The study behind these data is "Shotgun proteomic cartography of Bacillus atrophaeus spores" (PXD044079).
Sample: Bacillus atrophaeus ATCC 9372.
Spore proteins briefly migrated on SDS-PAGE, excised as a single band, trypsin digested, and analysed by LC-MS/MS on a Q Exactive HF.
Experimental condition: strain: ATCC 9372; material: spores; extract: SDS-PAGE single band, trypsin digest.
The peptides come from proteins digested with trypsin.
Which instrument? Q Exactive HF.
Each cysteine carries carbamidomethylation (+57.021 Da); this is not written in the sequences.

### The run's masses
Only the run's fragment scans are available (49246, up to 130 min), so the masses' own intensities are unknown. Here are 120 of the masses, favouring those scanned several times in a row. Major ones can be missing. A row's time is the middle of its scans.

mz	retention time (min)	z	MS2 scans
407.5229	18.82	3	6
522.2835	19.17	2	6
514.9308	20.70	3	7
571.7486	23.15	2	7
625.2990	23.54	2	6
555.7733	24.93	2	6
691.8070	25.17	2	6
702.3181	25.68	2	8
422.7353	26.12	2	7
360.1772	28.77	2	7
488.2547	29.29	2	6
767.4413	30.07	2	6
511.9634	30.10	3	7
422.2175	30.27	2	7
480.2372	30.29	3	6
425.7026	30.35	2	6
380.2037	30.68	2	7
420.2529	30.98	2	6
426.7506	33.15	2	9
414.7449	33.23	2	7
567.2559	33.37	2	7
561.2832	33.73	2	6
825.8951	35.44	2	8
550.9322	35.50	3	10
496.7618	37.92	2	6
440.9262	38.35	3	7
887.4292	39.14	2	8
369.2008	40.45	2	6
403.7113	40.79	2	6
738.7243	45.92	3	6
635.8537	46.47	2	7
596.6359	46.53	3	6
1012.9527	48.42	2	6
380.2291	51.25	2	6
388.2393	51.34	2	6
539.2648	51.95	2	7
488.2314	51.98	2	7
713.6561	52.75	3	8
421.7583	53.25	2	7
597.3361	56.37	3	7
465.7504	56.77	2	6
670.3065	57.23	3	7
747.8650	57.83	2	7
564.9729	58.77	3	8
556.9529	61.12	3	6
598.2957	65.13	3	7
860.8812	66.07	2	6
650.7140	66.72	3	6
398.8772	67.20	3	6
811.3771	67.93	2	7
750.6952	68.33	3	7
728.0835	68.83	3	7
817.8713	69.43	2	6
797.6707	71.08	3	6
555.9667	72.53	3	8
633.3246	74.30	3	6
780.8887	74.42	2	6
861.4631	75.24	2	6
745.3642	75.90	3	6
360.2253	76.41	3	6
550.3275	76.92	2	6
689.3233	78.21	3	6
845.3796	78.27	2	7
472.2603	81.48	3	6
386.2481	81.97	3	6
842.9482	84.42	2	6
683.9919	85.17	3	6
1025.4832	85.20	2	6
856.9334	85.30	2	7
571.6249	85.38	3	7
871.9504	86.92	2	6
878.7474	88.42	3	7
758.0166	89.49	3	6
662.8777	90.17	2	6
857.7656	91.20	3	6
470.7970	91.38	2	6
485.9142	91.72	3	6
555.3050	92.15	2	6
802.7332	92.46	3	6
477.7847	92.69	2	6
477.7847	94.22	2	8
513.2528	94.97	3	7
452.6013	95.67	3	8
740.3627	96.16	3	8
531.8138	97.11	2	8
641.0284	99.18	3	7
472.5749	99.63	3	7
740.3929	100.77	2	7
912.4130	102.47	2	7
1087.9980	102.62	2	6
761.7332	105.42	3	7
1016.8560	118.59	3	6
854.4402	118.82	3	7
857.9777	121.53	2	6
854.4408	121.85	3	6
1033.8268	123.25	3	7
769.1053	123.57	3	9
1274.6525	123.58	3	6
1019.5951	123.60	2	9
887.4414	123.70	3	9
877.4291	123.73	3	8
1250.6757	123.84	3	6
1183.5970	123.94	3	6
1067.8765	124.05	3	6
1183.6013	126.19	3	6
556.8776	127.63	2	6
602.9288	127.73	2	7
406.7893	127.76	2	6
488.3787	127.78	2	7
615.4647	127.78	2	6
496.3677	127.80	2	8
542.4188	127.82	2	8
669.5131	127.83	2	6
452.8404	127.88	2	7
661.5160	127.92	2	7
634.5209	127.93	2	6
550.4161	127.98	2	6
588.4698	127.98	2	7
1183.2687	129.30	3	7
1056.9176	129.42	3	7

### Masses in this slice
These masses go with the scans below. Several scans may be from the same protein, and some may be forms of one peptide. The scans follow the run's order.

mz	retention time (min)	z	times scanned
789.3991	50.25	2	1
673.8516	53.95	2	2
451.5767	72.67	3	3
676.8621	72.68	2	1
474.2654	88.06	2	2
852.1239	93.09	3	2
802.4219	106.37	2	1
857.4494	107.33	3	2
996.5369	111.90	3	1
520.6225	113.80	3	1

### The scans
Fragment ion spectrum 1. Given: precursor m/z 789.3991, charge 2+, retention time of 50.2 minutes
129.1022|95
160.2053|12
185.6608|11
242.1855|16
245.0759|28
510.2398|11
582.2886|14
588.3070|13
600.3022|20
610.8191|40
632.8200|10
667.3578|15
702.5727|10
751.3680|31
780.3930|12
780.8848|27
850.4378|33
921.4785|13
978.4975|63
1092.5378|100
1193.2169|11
What each peak is: 588.3070 = y5, 751.3680 = y6 +Y, 850.4378 = y7 +V, 921.4785 = y8 +A, 978.4975 = y9 +G, 1092.5378 = y10 +N, 610.8191 = y11^2 +K, 667.3578 = y12^2 +I, 245.0759 = b2 +ED, 600.3022 = b5 +IKN, 582.2886 = b5-H2O, 780.3930 = p-H2O^2, 780.8848 = p-NH3^2, 242.1855 = int(IK)
Proposed peptides:
1. EDIKNGAVYINGER (confidence 0.99)
From: Tyrosine--tRNA ligase (tyrS, A0ABM5LZV2)

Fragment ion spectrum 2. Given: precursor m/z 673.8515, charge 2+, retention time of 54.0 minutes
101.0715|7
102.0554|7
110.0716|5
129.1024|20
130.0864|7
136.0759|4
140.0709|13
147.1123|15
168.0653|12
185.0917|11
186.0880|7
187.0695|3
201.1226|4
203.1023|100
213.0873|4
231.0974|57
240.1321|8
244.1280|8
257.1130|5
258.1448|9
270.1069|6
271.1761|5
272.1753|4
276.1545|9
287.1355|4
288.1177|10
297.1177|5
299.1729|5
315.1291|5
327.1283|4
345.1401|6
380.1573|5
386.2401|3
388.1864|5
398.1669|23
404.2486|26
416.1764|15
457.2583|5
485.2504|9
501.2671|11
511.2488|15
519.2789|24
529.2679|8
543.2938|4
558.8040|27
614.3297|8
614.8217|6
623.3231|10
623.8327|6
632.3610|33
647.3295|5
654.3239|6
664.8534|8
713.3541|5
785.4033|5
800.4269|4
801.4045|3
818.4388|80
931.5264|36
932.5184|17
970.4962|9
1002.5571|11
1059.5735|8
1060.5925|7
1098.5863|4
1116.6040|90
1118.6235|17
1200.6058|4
What each peak is: 147.1123 = y1 +K, 276.1545 = y2 +E, 404.2486 = y3 +K, 519.2789 = y4 +D, 632.3610 = y5 +L, 818.4388 = y6 +W, 931.5264 = y7 +I, 1002.5571 = y8 +A, 1059.5735 = y9 +G, 1116.6040 = y10 +G, 558.8040 = y10^2, 623.3231 = y11^2 +E, 231.0974 = b2 +TE, 288.1177 = b3 +G, 345.1401 = b4 +G, 416.1764 = b5 +A, 129.1024 = y1-H2O, 130.0864 = y1-NH3, 258.1448 = y2-H2O, 386.2401 = y3-H2O, 501.2671 = y4-H2O, 800.4269 = y6-H2O, 801.4045 = y6-NH3, 457.2583 = y7-H2O^2, 1098.5863 = y10-H2O, 213.0873 = b2-H2O, 270.1069 = b3-H2O, 327.1283 = b4-H2O, 398.1669 = b5-H2O, 511.2488 = b6-H2O, 203.1023 = a2, 186.0880 = int(GGA), 187.0695 = int(EG), 244.1280 = int(DK), 299.1729 = int(GGAI), 315.1291 = int(EGGA), 543.2938 = int(WLDK), 102.0554 = immonium E
Proposed peptides:
1. TEGGAIWLDKEK (confidence 0.99)
From: Tyrosine--tRNA ligase (tyrS, A0ABM5LZV2)

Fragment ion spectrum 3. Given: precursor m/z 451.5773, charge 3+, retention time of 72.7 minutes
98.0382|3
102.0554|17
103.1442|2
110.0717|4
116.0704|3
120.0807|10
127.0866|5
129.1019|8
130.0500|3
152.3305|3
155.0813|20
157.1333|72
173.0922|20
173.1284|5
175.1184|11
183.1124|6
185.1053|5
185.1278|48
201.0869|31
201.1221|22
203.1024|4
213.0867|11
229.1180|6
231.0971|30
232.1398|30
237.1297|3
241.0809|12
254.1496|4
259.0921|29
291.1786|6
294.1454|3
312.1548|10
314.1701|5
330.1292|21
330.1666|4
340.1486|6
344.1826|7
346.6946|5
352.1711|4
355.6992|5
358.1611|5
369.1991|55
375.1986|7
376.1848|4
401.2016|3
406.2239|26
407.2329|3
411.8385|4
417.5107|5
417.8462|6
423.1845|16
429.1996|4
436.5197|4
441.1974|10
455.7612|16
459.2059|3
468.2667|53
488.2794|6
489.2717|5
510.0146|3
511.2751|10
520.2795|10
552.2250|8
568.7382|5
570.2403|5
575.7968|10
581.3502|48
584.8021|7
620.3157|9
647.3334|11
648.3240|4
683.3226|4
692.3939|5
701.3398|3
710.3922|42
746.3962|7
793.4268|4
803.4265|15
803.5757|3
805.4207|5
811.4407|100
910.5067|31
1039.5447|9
What each peak is: 175.1184 = y1 +R, 232.1398 = y2 +G, 369.1991 = y3 +H, 185.1053 = y3^2, 468.2667 = y4 +V, 581.3502 = y5 +L, 291.1786 = y5^2, 710.3922 = y6 +E, 355.6992 = y6^2, 811.4407 = y7 +T, 406.2239 = y7^2, 910.5067 = y8 +V, 455.7612 = y8^2, 1039.5447 = y9 +E, 520.2795 = y9^2, 584.8021 = y10^2 +E, 620.3157 = y11^2 +A, 185.1278 = b2 +LA, 314.1701 = b3 +E, 352.1711 = y3-NH3, 346.6946 = y6-H2O^2, 793.4268 = y7-H2O, 511.2751 = y9-H2O^2, 575.7968 = y10-H2O^2, 157.1333 = a2, 173.0922 = int(AE-CO), 173.1284 = int(VT-CO), 183.1124 = int(VT-H2O), 201.0869 = int(AE), 201.1221 = int(VT), 203.1024 = int(TE-CO), 213.0867 = int(TE-H2O), 229.1180 = int(EV), 231.0971 = int(TE), 241.0809 = int(EE-H2O), 259.0921 = int(EE), 312.1548 = int(EVT-H2O), 330.1292 = int(AEE), 330.1666 = int(EVT), 340.1486 = int(EEV-H2O), 344.1826 = int(TEL), 358.1611 = int(EEV), 429.1996 = int(AEEV), 459.2059 = int(EEVT), 102.0554 = immonium E, 110.0717 = immonium H
Proposed peptides:
1. LAEEVTELVHGR (confidence 0.99)
From: Tyrosine--tRNA ligase (tyrS, A0ABM5LZV2)

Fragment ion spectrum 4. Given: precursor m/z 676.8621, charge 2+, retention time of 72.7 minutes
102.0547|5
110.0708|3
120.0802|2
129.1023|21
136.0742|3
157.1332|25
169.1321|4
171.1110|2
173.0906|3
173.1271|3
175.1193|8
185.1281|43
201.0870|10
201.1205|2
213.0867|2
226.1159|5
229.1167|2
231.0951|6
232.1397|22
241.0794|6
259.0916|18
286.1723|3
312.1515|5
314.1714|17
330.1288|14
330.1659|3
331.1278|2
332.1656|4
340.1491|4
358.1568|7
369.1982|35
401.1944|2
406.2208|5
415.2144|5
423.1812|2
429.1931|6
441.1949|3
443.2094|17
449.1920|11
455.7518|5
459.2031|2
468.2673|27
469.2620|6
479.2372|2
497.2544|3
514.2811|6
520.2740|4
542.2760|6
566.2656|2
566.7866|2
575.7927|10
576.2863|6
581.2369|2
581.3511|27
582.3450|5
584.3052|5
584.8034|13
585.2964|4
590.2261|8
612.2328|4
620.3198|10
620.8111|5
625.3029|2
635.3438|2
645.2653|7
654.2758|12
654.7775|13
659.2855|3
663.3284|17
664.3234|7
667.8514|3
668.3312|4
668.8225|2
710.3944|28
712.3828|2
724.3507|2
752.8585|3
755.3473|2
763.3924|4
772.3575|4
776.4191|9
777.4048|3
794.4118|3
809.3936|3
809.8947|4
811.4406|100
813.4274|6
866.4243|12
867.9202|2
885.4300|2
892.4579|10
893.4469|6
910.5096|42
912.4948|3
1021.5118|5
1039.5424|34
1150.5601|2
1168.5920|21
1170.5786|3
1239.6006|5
Same neutral mass as scan 3, at another charge and at about the same time. Recurring here: scan 3's y7, y7^2, y8, y8^2, y9, y9^2, y10^2 and y11^2.
What each peak is: 175.1193 = y1 +R, 232.1397 = y2 +G, 369.1982 = y3 +H, 468.2673 = y4 +V, 581.3511 = y5 +L, 710.3944 = y6 +E, 811.4406 = y7 +T, 406.2208 = y7^2, 910.5096 = y8 +V, 455.7518 = y8^2, 1039.5424 = y9 +E, 520.2740 = y9^2, 1168.5920 = y10 +E, 584.8034 = y10^2, 620.3198 = y11^2 +A, 185.1281 = b2 +LA, 314.1714 = b3 +E, 443.2094 = b4 +E, 542.2760 = b5 +V, 772.3575 = b7 +TE, 794.4118 = y7-NH3, 575.7927 = y10-H2O^2, 576.2863 = y10-NH3^2, 157.1332 = a2, 286.1723 = a3, 415.2144 = a4, 667.8514 = p-H2O^2, 173.0906 = int(AE-CO), 201.0870 = int(AE), 213.0867 = int(TE-H2O), 229.1167 = int(EV), 231.0951 = int(TE), 241.0794 = int(EE-H2O), 259.0916 = int(EE), 330.1288 = int(AEE), 330.1659 = int(EVT), 102.0547 = immonium E, 110.0708 = immonium H
Proposed peptides:
1. LAEEVTELVHGR (confidence 0.99)
From: Tyrosine--tRNA ligase (tyrS, A0ABM5LZV2)

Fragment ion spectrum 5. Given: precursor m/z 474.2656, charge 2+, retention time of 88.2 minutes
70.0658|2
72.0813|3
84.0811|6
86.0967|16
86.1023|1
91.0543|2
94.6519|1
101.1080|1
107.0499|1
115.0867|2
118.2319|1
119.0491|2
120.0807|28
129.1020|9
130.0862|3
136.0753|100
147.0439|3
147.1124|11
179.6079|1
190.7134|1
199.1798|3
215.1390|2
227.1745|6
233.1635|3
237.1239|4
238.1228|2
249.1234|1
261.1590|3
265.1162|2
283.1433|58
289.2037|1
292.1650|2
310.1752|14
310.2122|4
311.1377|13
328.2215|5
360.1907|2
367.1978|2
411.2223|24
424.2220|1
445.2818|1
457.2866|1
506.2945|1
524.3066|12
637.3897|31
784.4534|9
What each peak is: 147.1124 = y1 +K, 310.1752 = y2 +Y, 411.2223 = y3 +T, 524.3066 = y4 +I, 637.3897 = y5 +L, 784.4534 = y6 +F, 311.1377 = b2 +YF, 424.2220 = b3 +L, 129.1020 = y1-H2O, 130.0862 = y1-NH3, 292.1650 = y2-H2O, 506.2945 = y4-H2O, 283.1433 = a2, 199.1798 = int(LI-CO), 215.1390 = int(IT), 227.1745 = int(LI), 233.1635 = int(FL-CO), 237.1239 = int(TY-CO), 261.1590 = int(FL), 265.1162 = int(TY), 310.2122 = int(LIT-H2O), 328.2215 = int(LIT), 84.0811 = immonium K-NH3, 86.0967 = immonium L/I, 101.1080 = immonium K, 120.0807 = immonium F, 136.0753 = immonium Y
Proposed peptides:
1. YFLITYK (confidence 0.99)
From: Tyrosine--tRNA ligase (tyrS, A0ABM5LZV2)

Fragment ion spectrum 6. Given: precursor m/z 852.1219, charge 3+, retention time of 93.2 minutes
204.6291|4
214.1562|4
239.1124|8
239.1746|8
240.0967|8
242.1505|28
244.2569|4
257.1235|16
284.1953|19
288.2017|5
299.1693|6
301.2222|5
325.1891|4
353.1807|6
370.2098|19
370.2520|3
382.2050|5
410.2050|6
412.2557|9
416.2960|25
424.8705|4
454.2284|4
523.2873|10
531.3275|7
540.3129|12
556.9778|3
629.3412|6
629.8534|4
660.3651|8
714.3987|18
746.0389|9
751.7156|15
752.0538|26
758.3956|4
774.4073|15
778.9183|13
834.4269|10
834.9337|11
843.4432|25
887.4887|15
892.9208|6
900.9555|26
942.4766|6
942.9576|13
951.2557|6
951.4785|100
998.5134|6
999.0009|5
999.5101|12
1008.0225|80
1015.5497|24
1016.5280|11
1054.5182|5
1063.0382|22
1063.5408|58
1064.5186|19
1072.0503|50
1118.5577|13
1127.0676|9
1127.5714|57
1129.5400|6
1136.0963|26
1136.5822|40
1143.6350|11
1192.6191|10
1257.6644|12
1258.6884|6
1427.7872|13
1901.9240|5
What each peak is: 288.2017 = y2 +IR, 416.2960 = y3 +K, 531.3275 = y4 +D, 660.3651 = y5 +E, 774.4073 = y6 +N, 887.4887 = y7 +L, 1015.5497 = y8 +Q, 1143.6350 = y9 +K, 629.3412 = y10^2 +N, 1427.7872 = y12 +GL, 714.3987 = y12^2, 778.9183 = y13^2 +E, 843.4432 = y14^2 +E, 900.9555 = y15^2 +D, 1901.9240 = y16 +T, 951.4785 = y16^2, 1008.0225 = y17^2 +I, 1072.0503 = y18^2 +Q, 1192.6191 = y20^2 +IQ, 284.1953 = b3 +GLI, 412.2557 = b4 +Q, 540.3129 = b5 +Q, 998.5134 = b9, 834.4269 = b15^2, 834.9337 = y14-NH3^2, 942.4766 = y16-H2O^2, 942.9576 = y16-NH3^2, 999.0009 = y17-H2O^2, 999.5101 = y17-NH3^2, 1063.0382 = y18-H2O^2, 1063.5408 = y18-NH3^2, 1127.0676 = y19-H2O^2, 523.2873 = b5-NH3, 214.1562 = int(IQ-CO), 242.1505 = int(IQ), 257.1235 = int(QQ), 370.2098 = int(IQQ)
Proposed peptides:
1. GLIQQITDEEGLNKQLNEDKIR (confidence 0.99)
From: Tyrosine--tRNA ligase (tyrS, A0ABM5LZV2)

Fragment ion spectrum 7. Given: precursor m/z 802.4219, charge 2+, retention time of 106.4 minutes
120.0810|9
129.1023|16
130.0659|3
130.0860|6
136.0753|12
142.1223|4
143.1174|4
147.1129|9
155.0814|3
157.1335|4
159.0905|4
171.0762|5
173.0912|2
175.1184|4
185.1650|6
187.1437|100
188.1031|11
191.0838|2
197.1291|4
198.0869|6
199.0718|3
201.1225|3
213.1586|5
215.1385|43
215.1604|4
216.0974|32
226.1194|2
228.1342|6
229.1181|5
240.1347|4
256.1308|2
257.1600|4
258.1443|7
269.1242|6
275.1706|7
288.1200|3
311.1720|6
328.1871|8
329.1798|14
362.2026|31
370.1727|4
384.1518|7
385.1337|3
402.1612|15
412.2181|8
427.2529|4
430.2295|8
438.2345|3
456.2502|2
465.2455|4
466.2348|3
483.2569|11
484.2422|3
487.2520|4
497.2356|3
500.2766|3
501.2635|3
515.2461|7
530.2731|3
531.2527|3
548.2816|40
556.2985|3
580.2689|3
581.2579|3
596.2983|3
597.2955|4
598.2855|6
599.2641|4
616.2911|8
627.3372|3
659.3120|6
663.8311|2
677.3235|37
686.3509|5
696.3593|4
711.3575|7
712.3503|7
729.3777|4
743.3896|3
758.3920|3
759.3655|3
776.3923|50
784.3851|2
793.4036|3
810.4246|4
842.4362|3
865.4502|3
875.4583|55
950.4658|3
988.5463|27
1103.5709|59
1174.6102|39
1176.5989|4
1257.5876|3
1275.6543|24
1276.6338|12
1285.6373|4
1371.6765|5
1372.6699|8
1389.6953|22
What each peak is: 147.1129 = y1 +K, 275.1706 = y2 +Q, 362.2026 = y3 +S, 548.2816 = y4 +W, 677.3235 = y5 +E, 776.3923 = y6 +V, 875.4583 = y7 +V, 438.2345 = y7^2, 988.5463 = y8 +I, 1103.5709 = y9 +D, 1174.6102 = y10 +A, 1275.6543 = y11 +T, 1389.6953 = y12 +N, 215.1385 = b2 +TL, 329.1798 = b3 +N, 430.2295 = b4 +T, 501.2635 = b5 +A, 616.2911 = b6 +D, 729.3777 = b7 +I, 129.1023 = y1-H2O, 130.0860 = y1-NH3, 257.1600 = y2-H2O, 258.1443 = y2-NH3, 530.2731 = y4-H2O, 531.2527 = y4-NH3, 659.3120 = y5-H2O, 759.3655 = y6-NH3, 1371.6765 = y12-H2O, 1372.6699 = y12-NH3, 686.3509 = y12-H2O^2, 743.3896 = y13-NH3^2, 197.1291 = b2-H2O, 311.1720 = b3-H2O, 412.2181 = b4-H2O, 483.2569 = b5-H2O, 484.2422 = b5-NH3, 598.2855 = b6-H2O, 599.2641 = b6-NH3, 711.3575 = b7-H2O, 712.3503 = b7-NH3, 810.4246 = b8-H2O, 187.1437 = a2, 793.4036 = p-H2O^2, 155.0814 = int(TA-H2O), 173.0912 = int(TA), 185.1650 = int(IV-CO), 188.1031 = int(NT-CO), 198.0869 = int(NT-H2O), 201.1225 = int(DI-CO), 213.1586 = int(IV), 216.0974 = int(NT), 228.1342 = int(LN), 229.1181 = int(DI), 288.1200 = int(TAD), 328.1871 = int(DIV), 402.1612 = int(NTAD), 427.2529 = int(DIVV), 159.0905 = immonium W
Proposed peptides:
1. TLNTADIVVEWSQK (confidence 0.99)
From: Tyrosine--tRNA ligase (tyrS, A0ABM5LZV2)

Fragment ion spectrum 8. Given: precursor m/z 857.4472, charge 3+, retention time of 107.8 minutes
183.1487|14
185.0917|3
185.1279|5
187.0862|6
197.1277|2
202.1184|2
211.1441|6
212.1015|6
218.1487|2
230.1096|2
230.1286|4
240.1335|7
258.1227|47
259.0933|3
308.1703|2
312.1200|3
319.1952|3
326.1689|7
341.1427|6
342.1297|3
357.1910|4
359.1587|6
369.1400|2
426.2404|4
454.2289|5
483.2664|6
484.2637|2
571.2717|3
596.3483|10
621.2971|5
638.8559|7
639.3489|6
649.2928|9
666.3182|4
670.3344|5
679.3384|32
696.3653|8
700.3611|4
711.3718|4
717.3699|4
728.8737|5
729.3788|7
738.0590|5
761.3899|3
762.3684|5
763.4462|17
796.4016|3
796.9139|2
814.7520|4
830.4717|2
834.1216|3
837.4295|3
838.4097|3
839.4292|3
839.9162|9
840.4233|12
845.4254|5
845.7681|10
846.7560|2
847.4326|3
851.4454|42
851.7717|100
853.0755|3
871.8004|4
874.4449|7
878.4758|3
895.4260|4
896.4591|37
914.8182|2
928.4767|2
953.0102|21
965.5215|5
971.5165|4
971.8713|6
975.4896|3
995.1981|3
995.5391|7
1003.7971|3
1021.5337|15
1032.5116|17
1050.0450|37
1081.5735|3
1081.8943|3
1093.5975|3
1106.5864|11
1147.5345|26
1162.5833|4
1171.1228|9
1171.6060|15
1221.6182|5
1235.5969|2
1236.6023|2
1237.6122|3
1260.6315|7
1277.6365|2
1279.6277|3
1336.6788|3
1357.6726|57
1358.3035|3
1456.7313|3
What each peak is: 763.4462 = y6, 878.4758 = y7 +D, 638.8559 = y10^2 +RIE, 696.3653 = y11^2 +D, 796.4016 = y13^2 +AE, 839.9162 = y14^2 +S, 896.4591 = y15^2 +L, 953.0102 = y16^2 +I, 1021.5337 = y17^2 +H, 1050.0450 = y18^2 +G, 1106.5864 = y19^2 +I, 738.0590 = y19^3, 1171.1228 = y20^2 +E, 1221.6182 = y21^2 +T, 814.7520 = y21^3, 230.1096 = b2 +QT, 359.1587 = b3 +E, 666.3182 = b6 +IGH, 212.1015 = b2-H2O, 341.1427 = b3-H2O, 342.1297 = b3-NH3, 454.2289 = b4-H2O, 649.2928 = b6-NH3, 761.3899 = b7-H2O, 762.3684 = b7-NH3, 1162.5833 = b11-NH3, 838.4097 = b15-NH3^2, 895.4260 = b16-H2O^2, 202.1184 = a2, 851.4454 = p-H2O^3, 851.7717 = p-NH3^3, 308.1703 = int(IGH), 840.4233 = y14^2 13C
Proposed peptides:
1. QTEIGHILSAEDRIEDQFTVLR (confidence 0.99)
From: Tyrosine--tRNA ligase (tyrS, A0ABM5LZV2)

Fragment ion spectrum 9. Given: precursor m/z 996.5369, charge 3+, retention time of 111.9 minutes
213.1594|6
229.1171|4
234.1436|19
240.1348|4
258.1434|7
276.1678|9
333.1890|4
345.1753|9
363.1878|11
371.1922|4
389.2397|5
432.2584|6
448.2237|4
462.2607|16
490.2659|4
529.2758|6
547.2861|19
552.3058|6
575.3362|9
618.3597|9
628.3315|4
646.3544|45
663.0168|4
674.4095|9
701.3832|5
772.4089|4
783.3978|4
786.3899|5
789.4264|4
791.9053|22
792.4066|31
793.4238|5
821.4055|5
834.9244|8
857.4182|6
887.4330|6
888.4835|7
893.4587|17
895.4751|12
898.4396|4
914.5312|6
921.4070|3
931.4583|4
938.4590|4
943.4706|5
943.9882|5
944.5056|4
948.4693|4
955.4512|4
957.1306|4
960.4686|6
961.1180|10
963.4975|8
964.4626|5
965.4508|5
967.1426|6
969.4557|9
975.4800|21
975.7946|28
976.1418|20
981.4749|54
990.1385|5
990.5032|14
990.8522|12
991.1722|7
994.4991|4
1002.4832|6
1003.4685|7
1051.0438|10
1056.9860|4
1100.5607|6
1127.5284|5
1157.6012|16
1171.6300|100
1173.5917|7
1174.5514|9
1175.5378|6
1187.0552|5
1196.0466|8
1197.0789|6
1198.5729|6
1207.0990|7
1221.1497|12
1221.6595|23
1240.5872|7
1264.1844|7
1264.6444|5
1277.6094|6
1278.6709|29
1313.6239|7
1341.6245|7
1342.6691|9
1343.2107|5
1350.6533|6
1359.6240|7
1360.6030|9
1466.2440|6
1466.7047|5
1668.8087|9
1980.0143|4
What each peak is: 234.1436 = y2 +SK, 363.1878 = y3 +E, 462.2607 = y4 +V, 575.3362 = y5 +L, 674.4095 = y6 +V, 789.4264 = y7 +D, 1171.6300 = y21^2, 1221.1497 = y22^2 +V, 1278.6709 = y23^2 +D, 895.4751 = y24^3 +K, 944.5056 = y25^3 +F, 432.2584 = b4, 547.2861 = b5 +D, 646.3544 = b6 +V, 943.4706 = b17^2, 1157.6012 = b21^2, 345.1753 = y3-H2O, 772.4089 = y7-NH3, 529.2758 = b5-H2O, 276.1678 = a3, 618.3597 = a6, 990.8522 = p-NH3^3, 333.1890 = int(GFK), 371.1922 = int(QEL), 490.2659 = int(FKDV), 1221.6595 = y22^2 13C
Proposed peptides:
1. VGFKDVPSLEAERSQELTLVDVLVESK (confidence 0.90)
From: Tyrosine--tRNA ligase (tyrS, A0ABM5LZV2)

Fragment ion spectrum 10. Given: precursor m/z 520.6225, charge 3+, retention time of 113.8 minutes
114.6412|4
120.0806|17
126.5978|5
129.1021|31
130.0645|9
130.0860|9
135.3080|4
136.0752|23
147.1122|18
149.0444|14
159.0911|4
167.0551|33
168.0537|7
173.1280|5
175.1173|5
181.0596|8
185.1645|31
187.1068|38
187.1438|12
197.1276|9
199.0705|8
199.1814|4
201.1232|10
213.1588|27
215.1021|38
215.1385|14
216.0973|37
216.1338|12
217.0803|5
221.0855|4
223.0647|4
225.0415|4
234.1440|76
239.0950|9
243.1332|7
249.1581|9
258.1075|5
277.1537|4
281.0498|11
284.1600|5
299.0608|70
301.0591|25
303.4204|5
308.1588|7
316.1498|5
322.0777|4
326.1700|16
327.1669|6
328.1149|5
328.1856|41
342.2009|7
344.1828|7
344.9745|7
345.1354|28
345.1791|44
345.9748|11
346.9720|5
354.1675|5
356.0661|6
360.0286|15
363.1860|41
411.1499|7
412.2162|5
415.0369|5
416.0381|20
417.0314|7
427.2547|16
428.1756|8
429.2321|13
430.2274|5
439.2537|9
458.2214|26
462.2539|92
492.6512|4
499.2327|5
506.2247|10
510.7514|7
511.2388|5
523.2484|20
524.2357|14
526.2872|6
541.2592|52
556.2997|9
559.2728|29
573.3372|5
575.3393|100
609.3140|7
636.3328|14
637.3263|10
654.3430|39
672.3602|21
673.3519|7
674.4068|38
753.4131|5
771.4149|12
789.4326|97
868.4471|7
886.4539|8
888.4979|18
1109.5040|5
Compared with scan 9, this peptide measures about 1427.74 Da lighter. Recurring here: that scan's y2, y3, y4, y5, y6 and y7.
What each peak is: 147.1122 = y1 +K, 234.1440 = y2 +S, 363.1860 = y3 +E, 462.2539 = y4 +V, 575.3393 = y5 +L, 674.4068 = y6 +V, 789.4326 = y7 +D, 888.4979 = y8 +V, 216.0973 = b2 +SQ, 345.1354 = b3 +E, 458.2214 = b4 +L, 559.2728 = b5 +T, 672.3602 = b6 +L, 771.4149 = b7 +V, 886.4539 = b8 +D, 129.1021 = y1-H2O, 130.0860 = y1-NH3, 216.1338 = y2-H2O, 345.1791 = y3-H2O, 199.0705 = b2-NH3, 328.1149 = b3-NH3, 541.2592 = b5-H2O, 654.3430 = b6-H2O, 753.4131 = b7-H2O, 868.4471 = b8-H2O, 430.2274 = a4, 185.1645 = int(LV-CO), 187.1068 = int(VD-CO), 187.1438 = int(LT-CO), 197.1276 = int(LT-H2O), 213.1588 = int(LV), 215.1021 = int(VD), 215.1385 = int(LT), 217.0803 = int(ES), 243.1332 = int(EL), 258.1075 = int(QE), 316.1498 = int(VES), 326.1700 = int(ELT-H2O), 328.1856 = int(LVD), 342.2009 = int(LVE), 344.1828 = int(ELT), 427.2547 = int(LVDV), 429.2321 = int(TLVD)
Proposed peptides:
1. SQELTLVDVLVESK (confidence 0.99)
From: Tyrosine--tRNA ligase (tyrS, A0ABM5LZV2)

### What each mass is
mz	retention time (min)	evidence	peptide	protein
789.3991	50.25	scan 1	EDIKNGAVYINGER	tyrS
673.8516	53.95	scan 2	TEGGAIWLDKEK	tyrS
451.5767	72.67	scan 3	LAEEVTELVHGR	tyrS
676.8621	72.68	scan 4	LAEEVTELVHGR	tyrS
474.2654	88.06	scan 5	YFLITYK	tyrS
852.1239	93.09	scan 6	GLIQQITDEEGLNKQLNEDKIR	tyrS
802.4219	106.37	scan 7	TLNTADIVVEWSQK	tyrS
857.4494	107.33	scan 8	QTEIGHILSAEDRIEDQFTVLR	tyrS
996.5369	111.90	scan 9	VGFKDVPSLEAERSQELTLVDVLVESK	tyrS
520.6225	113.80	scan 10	SQELTLVDVLVESK	tyrS

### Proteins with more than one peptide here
- Scans 1, 2, 3, 4, 5, 6, 7, 8, 9 and 10: 9 peptides of Tyrosine--tRNA ligase (tyrS, A0ABM5LZV2). These scans cover residues 12-33, 88-101, 236-247, 300-311, 339-365, 375-410 and 416-422 of its 422 residues.